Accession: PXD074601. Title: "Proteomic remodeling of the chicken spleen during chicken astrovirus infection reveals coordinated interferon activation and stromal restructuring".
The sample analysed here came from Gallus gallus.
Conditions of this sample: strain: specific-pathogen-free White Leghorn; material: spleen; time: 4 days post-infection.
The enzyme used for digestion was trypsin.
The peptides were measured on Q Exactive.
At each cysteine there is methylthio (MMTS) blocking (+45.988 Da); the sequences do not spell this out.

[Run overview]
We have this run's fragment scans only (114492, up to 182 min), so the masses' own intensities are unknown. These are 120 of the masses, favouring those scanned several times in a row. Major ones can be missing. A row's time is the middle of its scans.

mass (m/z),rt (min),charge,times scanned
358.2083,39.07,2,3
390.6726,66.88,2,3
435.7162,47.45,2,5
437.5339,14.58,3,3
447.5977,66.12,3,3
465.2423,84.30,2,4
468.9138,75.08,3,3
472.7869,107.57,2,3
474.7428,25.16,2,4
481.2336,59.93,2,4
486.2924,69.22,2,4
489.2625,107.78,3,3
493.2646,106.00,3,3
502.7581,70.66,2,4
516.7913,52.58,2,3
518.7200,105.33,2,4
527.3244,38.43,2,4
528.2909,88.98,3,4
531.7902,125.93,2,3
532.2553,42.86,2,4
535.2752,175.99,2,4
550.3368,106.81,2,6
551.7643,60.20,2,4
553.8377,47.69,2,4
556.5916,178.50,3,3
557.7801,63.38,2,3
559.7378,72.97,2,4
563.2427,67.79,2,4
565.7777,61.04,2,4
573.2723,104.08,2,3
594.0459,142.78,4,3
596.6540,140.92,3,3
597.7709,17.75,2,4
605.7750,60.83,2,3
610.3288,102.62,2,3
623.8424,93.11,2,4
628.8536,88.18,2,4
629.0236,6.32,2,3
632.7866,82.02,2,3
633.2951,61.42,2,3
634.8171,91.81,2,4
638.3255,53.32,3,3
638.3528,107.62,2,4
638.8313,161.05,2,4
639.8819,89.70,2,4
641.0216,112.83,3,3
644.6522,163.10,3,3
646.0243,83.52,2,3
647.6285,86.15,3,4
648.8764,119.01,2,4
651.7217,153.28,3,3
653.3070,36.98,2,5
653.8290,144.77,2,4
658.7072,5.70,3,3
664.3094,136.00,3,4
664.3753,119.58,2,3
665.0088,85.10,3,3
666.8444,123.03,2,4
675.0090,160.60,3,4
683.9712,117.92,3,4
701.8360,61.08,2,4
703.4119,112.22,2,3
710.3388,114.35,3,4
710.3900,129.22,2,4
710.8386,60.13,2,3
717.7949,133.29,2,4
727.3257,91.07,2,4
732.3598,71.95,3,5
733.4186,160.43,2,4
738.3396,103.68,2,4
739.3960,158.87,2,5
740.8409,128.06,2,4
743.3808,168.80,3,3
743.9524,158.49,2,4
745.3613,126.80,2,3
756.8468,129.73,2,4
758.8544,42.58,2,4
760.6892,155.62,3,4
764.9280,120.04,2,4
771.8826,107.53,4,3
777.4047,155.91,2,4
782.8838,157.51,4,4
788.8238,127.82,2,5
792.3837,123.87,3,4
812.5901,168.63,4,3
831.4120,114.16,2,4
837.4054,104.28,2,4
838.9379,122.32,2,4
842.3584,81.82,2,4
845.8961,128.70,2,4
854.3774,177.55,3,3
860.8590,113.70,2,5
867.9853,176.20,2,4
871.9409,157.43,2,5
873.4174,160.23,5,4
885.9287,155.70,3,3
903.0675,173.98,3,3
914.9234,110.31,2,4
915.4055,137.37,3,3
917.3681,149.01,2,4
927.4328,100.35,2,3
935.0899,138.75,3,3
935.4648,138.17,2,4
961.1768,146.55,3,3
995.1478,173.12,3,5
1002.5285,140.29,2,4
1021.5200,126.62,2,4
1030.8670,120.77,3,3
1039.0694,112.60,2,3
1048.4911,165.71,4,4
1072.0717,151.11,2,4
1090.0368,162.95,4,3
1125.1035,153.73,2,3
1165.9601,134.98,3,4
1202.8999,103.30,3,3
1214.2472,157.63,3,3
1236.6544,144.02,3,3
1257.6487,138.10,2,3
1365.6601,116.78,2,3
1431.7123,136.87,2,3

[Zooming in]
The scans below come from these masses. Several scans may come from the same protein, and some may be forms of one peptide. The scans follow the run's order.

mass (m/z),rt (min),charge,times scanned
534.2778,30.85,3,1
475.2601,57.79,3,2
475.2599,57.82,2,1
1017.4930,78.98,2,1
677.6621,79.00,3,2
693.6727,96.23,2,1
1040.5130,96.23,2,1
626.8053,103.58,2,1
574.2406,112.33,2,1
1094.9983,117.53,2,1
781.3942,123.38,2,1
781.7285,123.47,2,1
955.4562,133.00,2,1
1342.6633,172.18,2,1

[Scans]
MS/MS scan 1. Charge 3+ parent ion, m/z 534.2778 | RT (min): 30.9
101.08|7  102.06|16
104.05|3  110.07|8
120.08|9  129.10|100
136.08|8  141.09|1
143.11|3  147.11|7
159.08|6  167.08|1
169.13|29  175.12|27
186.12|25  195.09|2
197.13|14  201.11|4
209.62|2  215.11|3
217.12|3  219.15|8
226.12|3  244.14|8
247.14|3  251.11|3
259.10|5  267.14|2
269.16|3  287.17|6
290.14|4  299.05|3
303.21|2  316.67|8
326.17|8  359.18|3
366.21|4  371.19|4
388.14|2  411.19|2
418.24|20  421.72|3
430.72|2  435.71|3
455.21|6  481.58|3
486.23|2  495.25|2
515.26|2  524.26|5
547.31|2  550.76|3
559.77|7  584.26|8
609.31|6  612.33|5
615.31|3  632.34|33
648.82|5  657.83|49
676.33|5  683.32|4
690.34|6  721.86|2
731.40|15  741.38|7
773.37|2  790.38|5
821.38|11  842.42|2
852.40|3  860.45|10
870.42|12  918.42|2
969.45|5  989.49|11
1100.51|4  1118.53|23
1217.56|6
Best hit: TGKPVEEEVVDKDR (prob. 99%)
Peak identities: {"102.06": "imm(E)", "169.13": "internal PV-CO", "175.12": "y1", "186.12": "internal GK", "197.13": "internal PV", "201.11": "y3-NH3^2+", "209.62": "y3^2+", "267.14": "y4^2+", "269.16": "b3-H2O", "287.17": "b3", "290.14": "y2", "316.67": "y5^2+", "326.17": "internal PVE", "366.21": "y6^2+", "371.19": "b7^2+", "388.14": "internal EEE", "418.24": "y3", "421.72": "y7-H2O^2+", "430.72": "y7^2+", "435.71": "b8^2+", "455.21": "internal PVEE", "495.25": "y8^2+", "515.26": "y4-H2O", "550.76": "y9-H2O^2+", "559.77": "y9^2+", "584.26": "internal PVEEE", "609.31": "y10^2+", "612.33": "b6", "615.31": "y5-NH3", "632.34": "y5", "648.82": "y11-H2O^2+", "657.83": "y11^2+", "683.32": "internal PVEEEV", "731.40": "y6", "741.38": "b7", "852.40": "b8-H2O", "860.45": "y7", "870.42": "b8", "989.49": "y8", "1118.53": "y9"}

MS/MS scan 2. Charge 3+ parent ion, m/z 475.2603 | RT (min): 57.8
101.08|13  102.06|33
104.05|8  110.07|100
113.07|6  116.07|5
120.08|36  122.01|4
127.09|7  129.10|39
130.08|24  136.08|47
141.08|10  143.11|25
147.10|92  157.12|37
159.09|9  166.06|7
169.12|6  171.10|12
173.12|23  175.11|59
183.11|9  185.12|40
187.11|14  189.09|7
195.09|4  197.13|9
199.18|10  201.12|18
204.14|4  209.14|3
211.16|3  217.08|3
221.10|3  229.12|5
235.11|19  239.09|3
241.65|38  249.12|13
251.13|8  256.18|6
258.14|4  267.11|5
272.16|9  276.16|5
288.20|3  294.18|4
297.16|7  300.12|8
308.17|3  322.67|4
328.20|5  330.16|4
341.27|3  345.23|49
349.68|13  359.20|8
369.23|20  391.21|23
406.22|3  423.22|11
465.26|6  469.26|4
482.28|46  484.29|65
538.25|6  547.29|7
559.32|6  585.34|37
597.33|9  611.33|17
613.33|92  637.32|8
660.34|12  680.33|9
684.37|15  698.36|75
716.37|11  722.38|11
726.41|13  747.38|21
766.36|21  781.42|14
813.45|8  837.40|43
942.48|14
Best hit: RVLDEISEHGIR (prob. 99%)
Peak identities: {"102.06": "imm(E)", "110.07": "imm(H)", "241.65": "y4^2+", "256.18": "b2", "288.20": "y2", "297.16": "y5-H2O^2+", "308.17": "internal HGI", "328.20": "y3-NH3", "341.27": "a3", "345.23": "y3", "349.68": "y6^2+", "406.22": "y7^2+", "423.22": "y11^3+", "465.26": "y4-NH3", "469.26": "p-H2O^3+", "482.28": "y4", "484.29": "b4", "585.34": "a5", "611.33": "y5", "613.33": "b5", "698.36": "y6", "726.41": "b6", "813.45": "b7", "942.48": "b8"}

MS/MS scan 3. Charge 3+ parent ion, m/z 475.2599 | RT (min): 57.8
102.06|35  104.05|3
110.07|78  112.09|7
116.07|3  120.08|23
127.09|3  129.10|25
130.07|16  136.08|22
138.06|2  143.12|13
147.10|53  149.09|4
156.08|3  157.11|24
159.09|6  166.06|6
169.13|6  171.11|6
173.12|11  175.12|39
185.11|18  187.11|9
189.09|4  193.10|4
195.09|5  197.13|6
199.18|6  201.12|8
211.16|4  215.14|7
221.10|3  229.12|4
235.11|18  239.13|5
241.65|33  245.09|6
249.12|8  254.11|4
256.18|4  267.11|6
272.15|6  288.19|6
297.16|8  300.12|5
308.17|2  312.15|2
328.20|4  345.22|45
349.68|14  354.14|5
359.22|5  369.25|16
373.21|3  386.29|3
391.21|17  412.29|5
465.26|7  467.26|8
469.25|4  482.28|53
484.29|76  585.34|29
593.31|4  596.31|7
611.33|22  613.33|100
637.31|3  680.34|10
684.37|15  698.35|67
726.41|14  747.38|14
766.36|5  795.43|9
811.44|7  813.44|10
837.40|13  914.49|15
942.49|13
Same precursor as scan 2 and at about the same time. Shared peaks include that scan's b7, b8, y3, y4, y4^2+, y5, y6 and y6^2+.
Best hit: RVLDEISEHGIR (prob. 99%)
Peak identities: {"102.06": "imm(E)", "110.07": "imm(H)", "120.08": "b2-NH3^2+", "143.12": "internal GI-CO", "171.11": "internal GI", "175.12": "y1", "195.09": "internal HG", "229.12": "internal LD", "241.65": "y4^2+", "256.18": "b2", "267.11": "internal EH", "297.16": "y5-H2O^2+", "308.17": "internal HGI", "328.20": "y3-NH3", "345.22": "y3", "349.68": "y6^2+", "354.14": "internal SEH", "465.26": "y4-NH3", "467.26": "b4-NH3", "469.25": "p-H2O^3+", "482.28": "y4", "484.29": "b4", "585.34": "a5", "593.31": "y5-H2O", "611.33": "y5", "613.33": "b5", "680.34": "y6-H2O", "698.35": "y6", "726.41": "b6", "795.43": "b7-H2O", "811.44": "y7", "813.44": "b7", "914.49": "a8", "942.49": "b8"}

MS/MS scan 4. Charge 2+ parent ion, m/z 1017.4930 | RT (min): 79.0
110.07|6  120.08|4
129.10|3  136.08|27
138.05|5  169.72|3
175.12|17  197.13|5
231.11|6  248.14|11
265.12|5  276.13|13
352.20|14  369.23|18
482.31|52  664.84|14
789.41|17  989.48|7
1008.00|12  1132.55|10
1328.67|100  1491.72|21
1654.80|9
Best hit: QFTYYPVVEDKEEVER selected as M+3 (prob. 90%)
Peak identities: {"120.08": "imm(F)", "136.08": "imm(Y)", "175.12": "y1", "197.13": "internal PV", "248.14": "a2", "265.12": "internal TY", "276.13": "b2", "664.84": "y11^2+", "789.41": "y6", "1132.55": "y9", "1328.67": "y11", "1491.72": "y12", "1654.80": "y13"}

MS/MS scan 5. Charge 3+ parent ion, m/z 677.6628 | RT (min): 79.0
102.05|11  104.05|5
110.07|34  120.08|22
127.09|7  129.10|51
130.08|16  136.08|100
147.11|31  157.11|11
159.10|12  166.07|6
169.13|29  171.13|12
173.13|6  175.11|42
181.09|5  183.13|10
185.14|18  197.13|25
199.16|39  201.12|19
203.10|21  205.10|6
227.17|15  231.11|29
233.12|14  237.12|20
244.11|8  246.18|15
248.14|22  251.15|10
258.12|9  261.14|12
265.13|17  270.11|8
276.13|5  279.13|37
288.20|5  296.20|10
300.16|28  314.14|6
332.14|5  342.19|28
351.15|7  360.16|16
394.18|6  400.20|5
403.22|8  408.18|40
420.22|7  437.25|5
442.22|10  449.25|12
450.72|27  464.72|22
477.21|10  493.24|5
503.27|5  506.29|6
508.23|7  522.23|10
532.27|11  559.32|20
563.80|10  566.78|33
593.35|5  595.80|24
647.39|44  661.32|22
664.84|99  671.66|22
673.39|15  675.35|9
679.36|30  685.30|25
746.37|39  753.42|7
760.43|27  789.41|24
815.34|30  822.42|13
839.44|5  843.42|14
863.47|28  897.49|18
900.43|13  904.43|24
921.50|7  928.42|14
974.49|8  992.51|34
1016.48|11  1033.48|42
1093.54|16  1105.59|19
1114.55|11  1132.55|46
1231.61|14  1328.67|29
Best hit: QFTYYPVVEDKEEVER (prob. 99%)
Peak identities: {"102.05": "imm(E)", "120.08": "imm(F)", "136.08": "imm(Y)", "248.14": "a2", "258.12": "b2-H2O", "276.13": "b2", "296.20": "internal PVV", "508.23": "y8-H2O^2+", "522.23": "b4-H2O", "532.27": "y4", "566.78": "y9^2+", "661.32": "y5", "664.84": "y11^2+", "671.66": "p-H2O^3+", "685.30": "b5-H2O", "746.37": "y12^2+", "789.41": "y6", "904.43": "y7", "1033.48": "y8", "1114.55": "y9-H2O", "1132.55": "y9", "1231.61": "y10", "1328.67": "y11"}

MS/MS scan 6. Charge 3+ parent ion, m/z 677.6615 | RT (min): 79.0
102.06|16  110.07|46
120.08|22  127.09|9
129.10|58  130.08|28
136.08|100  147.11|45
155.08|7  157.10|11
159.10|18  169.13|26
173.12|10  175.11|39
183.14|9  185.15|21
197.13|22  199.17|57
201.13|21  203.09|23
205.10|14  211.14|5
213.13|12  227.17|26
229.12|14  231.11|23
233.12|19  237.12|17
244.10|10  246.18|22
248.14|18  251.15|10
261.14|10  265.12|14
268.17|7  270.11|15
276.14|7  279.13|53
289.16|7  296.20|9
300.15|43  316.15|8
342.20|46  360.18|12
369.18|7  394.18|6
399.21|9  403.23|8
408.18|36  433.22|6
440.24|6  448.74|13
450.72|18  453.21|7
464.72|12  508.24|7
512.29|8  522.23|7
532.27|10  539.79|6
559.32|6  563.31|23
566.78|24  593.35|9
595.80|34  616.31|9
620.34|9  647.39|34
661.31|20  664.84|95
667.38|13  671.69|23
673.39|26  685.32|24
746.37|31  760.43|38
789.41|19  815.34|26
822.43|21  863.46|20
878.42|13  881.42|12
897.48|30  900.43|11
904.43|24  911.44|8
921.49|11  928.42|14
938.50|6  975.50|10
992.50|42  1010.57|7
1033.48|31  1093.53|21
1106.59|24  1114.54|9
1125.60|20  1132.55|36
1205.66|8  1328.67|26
The same precursor as scan 5 and at about the same time. Recurring here: scan 5's y6, y7, y8, y9, y9^2+, y11, y11^2+ and y12^2+.
Best hit: QFTYYPVVEDKEEVER (prob. 99%)
Peak identities: {"102.06": "imm(E)", "120.08": "imm(F)", "136.08": "imm(Y)", "248.14": "a2", "276.14": "b2", "296.20": "internal PVV", "403.23": "y3", "508.24": "y8-H2O^2+", "522.23": "b4-H2O", "532.27": "y4", "566.78": "y9^2+", "616.31": "y10^2+", "661.31": "y5", "664.84": "y11^2+", "746.37": "y12^2+", "789.41": "y6", "878.42": "y14^2+", "881.42": "b7-H2O", "904.43": "y7", "1033.48": "y8", "1114.54": "y9-H2O", "1132.55": "y9", "1328.67": "y11"}

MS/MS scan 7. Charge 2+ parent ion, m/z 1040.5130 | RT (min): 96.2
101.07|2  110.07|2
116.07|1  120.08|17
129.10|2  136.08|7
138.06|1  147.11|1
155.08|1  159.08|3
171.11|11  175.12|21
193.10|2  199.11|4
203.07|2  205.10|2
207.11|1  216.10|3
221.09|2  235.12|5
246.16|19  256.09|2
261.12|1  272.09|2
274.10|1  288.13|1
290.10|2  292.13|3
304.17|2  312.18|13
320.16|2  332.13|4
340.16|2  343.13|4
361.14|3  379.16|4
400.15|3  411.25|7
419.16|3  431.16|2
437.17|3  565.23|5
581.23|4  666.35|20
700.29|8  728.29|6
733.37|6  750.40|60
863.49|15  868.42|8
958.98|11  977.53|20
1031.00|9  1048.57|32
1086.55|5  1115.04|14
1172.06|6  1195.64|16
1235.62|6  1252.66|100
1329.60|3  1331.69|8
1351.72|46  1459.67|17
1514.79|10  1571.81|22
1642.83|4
Best hit: FSDSAGYVGFANLPNQVHR selected as M+1 (prob. 99%)
Peak identities: {"101.07": "imm(Q)", "110.07": "imm(H)", "120.08": "imm(F)", "136.08": "imm(Y)", "175.12": "y1", "193.10": "internal GY-CO", "203.07": "internal SD", "205.10": "internal GF", "207.11": "a2", "216.10": "internal SAG", "221.09": "internal GY", "256.09": "internal DSA-H2O", "272.09": "internal SDS-H2O", "274.10": "internal DSA", "290.10": "internal SDS", "292.13": "internal AGY", "304.17": "internal VGF", "312.18": "y2", "320.16": "internal GYV", "332.13": "b3-H2O", "340.16": "internal PNQ", "379.16": "internal SAGY", "411.25": "y3", "419.16": "b4-H2O", "437.17": "b4", "565.23": "b6", "700.29": "a7", "728.29": "b7", "733.37": "y6-NH3", "750.40": "y6", "863.49": "y7", "977.53": "y8", "1031.00": "p-H2O^2+", "1048.57": "y9", "1195.64": "y10", "1235.62": "y11-NH3", "1252.66": "y11", "1351.72": "y12", "1514.79": "y13", "1571.81": "y14"}

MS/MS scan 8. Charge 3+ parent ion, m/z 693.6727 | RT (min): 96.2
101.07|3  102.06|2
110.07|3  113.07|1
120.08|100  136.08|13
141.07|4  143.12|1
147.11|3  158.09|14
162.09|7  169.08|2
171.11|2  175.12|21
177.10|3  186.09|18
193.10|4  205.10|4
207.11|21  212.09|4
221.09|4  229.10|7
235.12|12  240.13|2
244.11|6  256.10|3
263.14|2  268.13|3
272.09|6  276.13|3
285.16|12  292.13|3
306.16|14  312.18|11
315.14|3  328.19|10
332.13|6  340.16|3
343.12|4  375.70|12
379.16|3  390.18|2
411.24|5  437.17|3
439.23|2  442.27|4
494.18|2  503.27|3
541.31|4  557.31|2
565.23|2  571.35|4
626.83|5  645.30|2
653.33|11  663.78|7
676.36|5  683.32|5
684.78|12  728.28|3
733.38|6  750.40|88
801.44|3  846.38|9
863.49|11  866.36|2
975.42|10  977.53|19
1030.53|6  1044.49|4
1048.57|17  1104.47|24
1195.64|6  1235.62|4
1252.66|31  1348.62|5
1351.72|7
Best hit: FSDSAGYVGFANLPNQVHR (prob. 99%)
Peak identities: {"101.07": "imm(Q)", "110.07": "imm(H)", "120.08": "imm(F)", "136.08": "imm(Y)", "158.09": "y1-NH3", "177.10": "internal GF-CO", "186.09": "internal AN", "193.10": "internal GY-CO", "205.10": "internal GF", "207.11": "a2", "221.09": "internal GY", "263.14": "internal YV", "276.13": "internal GFA", "292.13": "internal AGY", "312.18": "y2", "332.13": "b3-H2O", "340.16": "internal PNQ", "375.70": "y6^2+", "379.16": "internal SAGY", "390.18": "internal GFAN", "411.24": "y3", "439.23": "internal NLPN", "626.83": "y11^2+", "676.36": "y12^2+", "728.28": "b7", "733.38": "y6-NH3", "750.40": "y6", "863.49": "y7", "866.36": "b9-H2O", "977.53": "y8", "1048.57": "y9", "1195.64": "y10", "1235.62": "y11-NH3", "1252.66": "y11", "1351.72": "y12"}

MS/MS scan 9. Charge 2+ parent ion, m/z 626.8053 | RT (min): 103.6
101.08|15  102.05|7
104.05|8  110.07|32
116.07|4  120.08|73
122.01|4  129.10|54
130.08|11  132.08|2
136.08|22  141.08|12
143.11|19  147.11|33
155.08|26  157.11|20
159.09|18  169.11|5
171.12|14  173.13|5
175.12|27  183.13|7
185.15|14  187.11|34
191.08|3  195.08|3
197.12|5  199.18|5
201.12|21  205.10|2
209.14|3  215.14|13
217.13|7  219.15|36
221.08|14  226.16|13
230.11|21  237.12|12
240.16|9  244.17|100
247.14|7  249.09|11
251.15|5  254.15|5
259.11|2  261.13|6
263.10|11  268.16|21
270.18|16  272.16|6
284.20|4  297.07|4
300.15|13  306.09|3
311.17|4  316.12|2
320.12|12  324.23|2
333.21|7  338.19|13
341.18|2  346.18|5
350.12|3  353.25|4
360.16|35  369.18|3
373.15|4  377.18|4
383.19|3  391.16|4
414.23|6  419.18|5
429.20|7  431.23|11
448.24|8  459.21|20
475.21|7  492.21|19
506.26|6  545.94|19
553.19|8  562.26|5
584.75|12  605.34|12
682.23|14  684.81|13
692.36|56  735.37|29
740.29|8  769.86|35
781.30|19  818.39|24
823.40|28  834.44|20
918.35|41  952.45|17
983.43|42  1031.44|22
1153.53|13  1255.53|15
Best hit: VGICVTQFDPK (prob. 99%)
Peak identities: {"120.08": "imm(F)", "147.11": "y1", "226.16": "y2-H2O", "244.17": "y2", "270.18": "b3", "341.18": "y3-H2O", "350.12": "internal CVT", "360.16": "internal FDP", "377.18": "internal TQF", "391.16": "internal QFD", "419.18": "b4", "492.21": "internal TQFD", "506.26": "y4", "735.37": "y6", "834.44": "y7", "983.43": "y8", "1153.53": "y10"}

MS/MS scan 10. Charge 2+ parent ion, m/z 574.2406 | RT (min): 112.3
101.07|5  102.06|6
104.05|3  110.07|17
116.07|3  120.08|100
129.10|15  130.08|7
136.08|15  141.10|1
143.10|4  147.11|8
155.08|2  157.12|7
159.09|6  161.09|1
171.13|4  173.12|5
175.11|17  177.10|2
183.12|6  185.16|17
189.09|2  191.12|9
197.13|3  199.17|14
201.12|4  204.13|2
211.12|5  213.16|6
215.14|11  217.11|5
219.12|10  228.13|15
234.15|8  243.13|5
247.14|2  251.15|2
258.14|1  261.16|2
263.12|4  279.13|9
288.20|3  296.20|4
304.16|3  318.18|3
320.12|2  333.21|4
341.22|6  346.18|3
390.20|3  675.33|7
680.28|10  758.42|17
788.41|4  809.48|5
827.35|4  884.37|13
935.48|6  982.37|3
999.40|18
Best hit: unknown

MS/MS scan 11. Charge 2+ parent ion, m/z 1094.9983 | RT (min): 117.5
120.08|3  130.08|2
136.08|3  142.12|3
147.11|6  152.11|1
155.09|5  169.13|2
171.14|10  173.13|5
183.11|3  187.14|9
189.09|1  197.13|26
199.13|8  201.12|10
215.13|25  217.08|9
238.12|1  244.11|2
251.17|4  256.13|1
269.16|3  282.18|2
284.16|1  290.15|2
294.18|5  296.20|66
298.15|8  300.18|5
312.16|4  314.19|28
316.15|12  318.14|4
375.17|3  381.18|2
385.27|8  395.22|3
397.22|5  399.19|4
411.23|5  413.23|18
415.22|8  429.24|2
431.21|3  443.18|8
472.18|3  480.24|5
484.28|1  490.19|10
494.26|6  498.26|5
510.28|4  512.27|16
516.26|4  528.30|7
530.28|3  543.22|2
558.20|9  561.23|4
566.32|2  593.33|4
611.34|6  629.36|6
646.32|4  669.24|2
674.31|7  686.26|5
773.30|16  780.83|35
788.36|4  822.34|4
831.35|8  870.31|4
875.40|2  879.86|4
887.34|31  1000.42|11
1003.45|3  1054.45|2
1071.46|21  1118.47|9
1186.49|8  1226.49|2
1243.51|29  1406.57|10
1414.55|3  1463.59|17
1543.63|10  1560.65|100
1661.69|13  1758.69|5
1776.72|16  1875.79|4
Best hit: LTVVDTPGYGDAINSQDCFK (prob. 99%)
Peak identities: {"120.08": "imm(F)", "136.08": "imm(Y)", "147.11": "y1", "173.13": "internal TV-CO", "183.11": "internal TV-H2O", "187.14": "a2", "189.09": "internal DT-CO", "197.13": "b2-H2O", "201.12": "internal TV", "217.08": "internal DT", "238.12": "internal TPG-H2O", "256.13": "internal TPG", "294.18": "y2", "296.20": "b3-H2O", "316.15": "internal VDT", "318.14": "internal PGY", "375.17": "internal PGYG", "415.22": "internal TVVD", "443.18": "y3", "490.19": "internal PGYGD", "528.30": "b5", "558.20": "y4", "561.23": "internal PGYGDA", "611.34": "b6-H2O", "669.24": "y5-NH3", "686.26": "y5", "773.30": "y6", "780.83": "y14^2+", "822.34": "y15-H2O^2+", "831.35": "y15^2+", "870.31": "y7-NH3", "879.86": "y16-H2O^2+", "887.34": "y7", "1000.42": "y8", "1071.46": "y9", "1186.49": "y10", "1226.49": "y11-NH3", "1243.51": "y11", "1406.57": "y12", "1463.59": "y13", "1543.63": "y14-NH3", "1560.65": "y14", "1661.69": "y15", "1776.72": "y16", "1875.79": "y17"}

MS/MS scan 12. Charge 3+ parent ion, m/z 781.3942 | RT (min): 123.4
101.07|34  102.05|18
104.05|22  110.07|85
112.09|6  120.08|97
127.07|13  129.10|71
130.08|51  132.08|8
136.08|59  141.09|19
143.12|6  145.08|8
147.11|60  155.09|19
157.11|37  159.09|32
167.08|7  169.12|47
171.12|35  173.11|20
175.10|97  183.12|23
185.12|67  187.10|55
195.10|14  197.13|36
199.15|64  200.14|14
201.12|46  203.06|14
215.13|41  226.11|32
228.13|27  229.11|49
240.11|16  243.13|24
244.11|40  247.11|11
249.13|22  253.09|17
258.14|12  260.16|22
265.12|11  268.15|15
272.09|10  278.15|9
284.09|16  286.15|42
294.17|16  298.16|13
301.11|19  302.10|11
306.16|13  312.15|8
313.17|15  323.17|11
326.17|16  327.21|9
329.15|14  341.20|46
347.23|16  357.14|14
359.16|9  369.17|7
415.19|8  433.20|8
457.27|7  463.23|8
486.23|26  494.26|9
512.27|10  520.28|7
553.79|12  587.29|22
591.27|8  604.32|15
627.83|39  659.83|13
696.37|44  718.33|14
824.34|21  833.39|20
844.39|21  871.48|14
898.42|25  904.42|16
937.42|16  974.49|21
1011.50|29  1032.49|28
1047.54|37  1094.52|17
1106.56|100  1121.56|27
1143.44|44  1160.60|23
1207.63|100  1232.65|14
Best hit: DSSGNFTLALQPVISDPIHDSK selected as M+1 (prob. 90%)
Peak identities: {"101.07": "imm(Q)", "110.07": "imm(H)", "120.08": "imm(F)", "147.11": "y1", "203.06": "b2", "272.09": "b3-H2O", "486.23": "y4", "604.32": "y11^2+", "659.83": "y12-NH3^2+", "696.37": "y6", "898.42": "y8", "1011.50": "y9", "1207.63": "y11"}

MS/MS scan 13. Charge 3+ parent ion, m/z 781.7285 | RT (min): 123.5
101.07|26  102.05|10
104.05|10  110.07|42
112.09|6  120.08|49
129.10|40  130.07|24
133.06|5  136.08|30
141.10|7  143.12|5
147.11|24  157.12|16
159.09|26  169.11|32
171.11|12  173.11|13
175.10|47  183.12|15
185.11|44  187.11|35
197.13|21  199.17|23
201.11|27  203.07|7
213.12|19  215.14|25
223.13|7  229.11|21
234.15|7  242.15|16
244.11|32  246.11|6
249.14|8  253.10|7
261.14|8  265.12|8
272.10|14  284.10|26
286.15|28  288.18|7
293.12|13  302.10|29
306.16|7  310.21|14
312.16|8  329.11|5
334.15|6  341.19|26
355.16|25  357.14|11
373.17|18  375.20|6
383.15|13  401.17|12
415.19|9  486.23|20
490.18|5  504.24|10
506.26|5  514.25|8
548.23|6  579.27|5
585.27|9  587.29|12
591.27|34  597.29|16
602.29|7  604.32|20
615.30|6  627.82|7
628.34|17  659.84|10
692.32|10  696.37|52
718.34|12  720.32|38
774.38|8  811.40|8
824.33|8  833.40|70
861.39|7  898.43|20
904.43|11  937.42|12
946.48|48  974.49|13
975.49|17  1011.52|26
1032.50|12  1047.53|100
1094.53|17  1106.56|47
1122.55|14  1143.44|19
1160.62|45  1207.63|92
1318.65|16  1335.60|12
Best hit: DSSGNFTLALQPVISDPIHDSK selected as M+2 (prob. 85%)
Peak identities: {"101.07": "imm(Q)", "110.07": "imm(H)", "120.08": "imm(F)", "147.11": "y1", "203.07": "b2", "234.15": "y2", "329.11": "b4-H2O", "486.23": "y4", "506.26": "y9^2+", "604.32": "y11^2+", "659.84": "y12-NH3^2+", "696.37": "y6", "811.40": "y7", "898.43": "y8", "1011.52": "y9", "1207.63": "y11", "1318.65": "y12-NH3"}

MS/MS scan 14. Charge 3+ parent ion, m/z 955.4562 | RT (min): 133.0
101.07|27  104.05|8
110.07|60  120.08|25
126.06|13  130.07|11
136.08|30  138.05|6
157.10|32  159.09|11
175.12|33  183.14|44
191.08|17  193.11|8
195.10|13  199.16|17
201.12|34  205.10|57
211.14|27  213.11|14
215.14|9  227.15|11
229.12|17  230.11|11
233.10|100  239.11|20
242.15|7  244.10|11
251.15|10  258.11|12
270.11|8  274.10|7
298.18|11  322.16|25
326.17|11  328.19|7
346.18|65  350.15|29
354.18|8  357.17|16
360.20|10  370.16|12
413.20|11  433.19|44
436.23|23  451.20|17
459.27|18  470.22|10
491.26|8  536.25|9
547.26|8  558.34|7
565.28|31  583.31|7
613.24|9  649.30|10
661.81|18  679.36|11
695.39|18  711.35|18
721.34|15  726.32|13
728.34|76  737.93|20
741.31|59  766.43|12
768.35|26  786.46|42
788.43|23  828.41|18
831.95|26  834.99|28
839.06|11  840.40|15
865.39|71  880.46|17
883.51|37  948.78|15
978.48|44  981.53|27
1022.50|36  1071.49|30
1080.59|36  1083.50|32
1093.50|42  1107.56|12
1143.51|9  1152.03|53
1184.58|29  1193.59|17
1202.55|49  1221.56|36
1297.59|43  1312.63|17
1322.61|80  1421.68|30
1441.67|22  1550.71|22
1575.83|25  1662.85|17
Best hit: TMLVTHM(ox)QDLQEVTQDLHYENFR (prob. 80%); TMLVTH(ox)MQDLQEVTQDLHYENFR (prob. 5%)
Too few site-determining ions to place the modification firmly.
Peak identities for the first candidate: {"101.07": "imm(Q)", "104.05": "imm(M)", "110.07": "imm(H)", "120.08": "imm(F)", "136.08": "imm(Y)", "175.12": "y1", "201.12": "internal VT", "205.10": "a2", "229.12": "internal DL", "230.11": "internal TQ", "233.10": "b2", "239.11": "internal TH", "242.15": "internal LQ", "251.15": "internal LH", "258.11": "internal QE", "346.18": "b3", "433.19": "y6^2+", "436.23": "y3", "547.26": "y8^2+", "565.28": "y4", "649.30": "b11-NH3^2+", "661.81": "y10^2+", "711.35": "y11^2+", "728.34": "y5", "840.40": "y20^3+", "865.39": "y6", "978.48": "y7", "1093.50": "y8", "1221.56": "y9", "1297.59": "b11-NH3", "1322.61": "y10", "1421.68": "y11", "1550.71": "y12"}

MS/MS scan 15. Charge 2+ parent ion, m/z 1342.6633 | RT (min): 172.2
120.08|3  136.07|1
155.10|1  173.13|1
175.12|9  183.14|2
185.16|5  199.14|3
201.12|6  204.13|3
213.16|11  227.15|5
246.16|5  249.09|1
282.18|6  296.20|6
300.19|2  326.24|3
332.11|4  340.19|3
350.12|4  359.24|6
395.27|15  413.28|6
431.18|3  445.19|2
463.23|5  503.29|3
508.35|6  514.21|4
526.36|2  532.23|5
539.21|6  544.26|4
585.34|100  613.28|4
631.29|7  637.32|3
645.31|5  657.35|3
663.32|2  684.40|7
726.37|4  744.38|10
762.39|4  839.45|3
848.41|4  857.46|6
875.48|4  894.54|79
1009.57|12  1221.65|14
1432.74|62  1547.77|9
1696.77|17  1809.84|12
Best hit: VLLSICSLLCDPNPDDPLVPEIAR (prob. 99%)
Peak identities: {"175.12": "y1", "246.16": "y2", "326.24": "b3", "340.19": "internal PEI", "350.12": "internal SIC", "359.24": "y3", "395.27": "b4-H2O", "413.28": "b4", "508.35": "b5-H2O", "526.36": "b5", "539.21": "internal PNPDD", "585.34": "y5", "637.32": "internal PDDPLV", "657.35": "b6-H2O", "684.40": "y6", "744.38": "b7-H2O", "762.39": "b7", "857.46": "b8-H2O", "875.48": "b8", "894.54": "y8", "1009.57": "y9", "1221.65": "y11", "1432.74": "y13", "1547.77": "y14", "1696.77": "y15", "1809.84": "y16"}

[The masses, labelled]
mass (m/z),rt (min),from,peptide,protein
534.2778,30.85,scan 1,TGKPVEEEVVDKDR,SEPTIN2
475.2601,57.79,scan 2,RVLDEISEHGIR,SEPTIN2
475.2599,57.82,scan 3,RVLDEISEHGIR,SEPTIN2
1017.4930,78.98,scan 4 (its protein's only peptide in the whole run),QFTYYPVVEDKEEVER selected as M+3,NFKB2 (rests on one peptide)
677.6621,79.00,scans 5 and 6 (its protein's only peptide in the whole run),QFTYYPVVEDKEEVER,NFKB2 (rests on one peptide)
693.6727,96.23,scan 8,FSDSAGYVGFANLPNQVHR,SEPTIN2
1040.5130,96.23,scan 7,FSDSAGYVGFANLPNQVHR selected as M+1,SEPTIN2
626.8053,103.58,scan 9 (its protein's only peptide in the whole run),VGICVTQFDPK,EEFSEC (rests on one peptide)
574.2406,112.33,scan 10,unknown,-
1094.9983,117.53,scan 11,LTVVDTPGYGDAINSQDCFK,SEPTIN2
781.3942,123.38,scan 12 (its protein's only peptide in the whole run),DSSGNFTLALQPVISDPIHDSK selected as M+1,NFKB2 (rests on one peptide)
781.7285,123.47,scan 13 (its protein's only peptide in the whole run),DSSGNFTLALQPVISDPIHDSK selected as M+2,NFKB2 (rests on one peptide)
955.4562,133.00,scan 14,TMLVTHM(ox)QDLQEVTQDLHYENFR (site uncertain),SEPTIN2
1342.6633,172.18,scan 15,VLLSICSLLCDPNPDDPLVPEIAR,UBE2D3

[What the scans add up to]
- Scans 1, 2, 3, 7, 8, 11 and 14: 5 peptides of Septin-2 (SEPTIN2, Q5ZMH1). These scans cover residues 10-28, 96-115, 197-208, 277-299 and 306-319 of its 349 residues.
- Scans 4, 5, 6, 12 and 13: 2 peptides of Nuclear factor NF-kappa-B p100 subunit (NFKB2, P98150). These scans cover residues 199-220 and 321-336 of its 906 residues.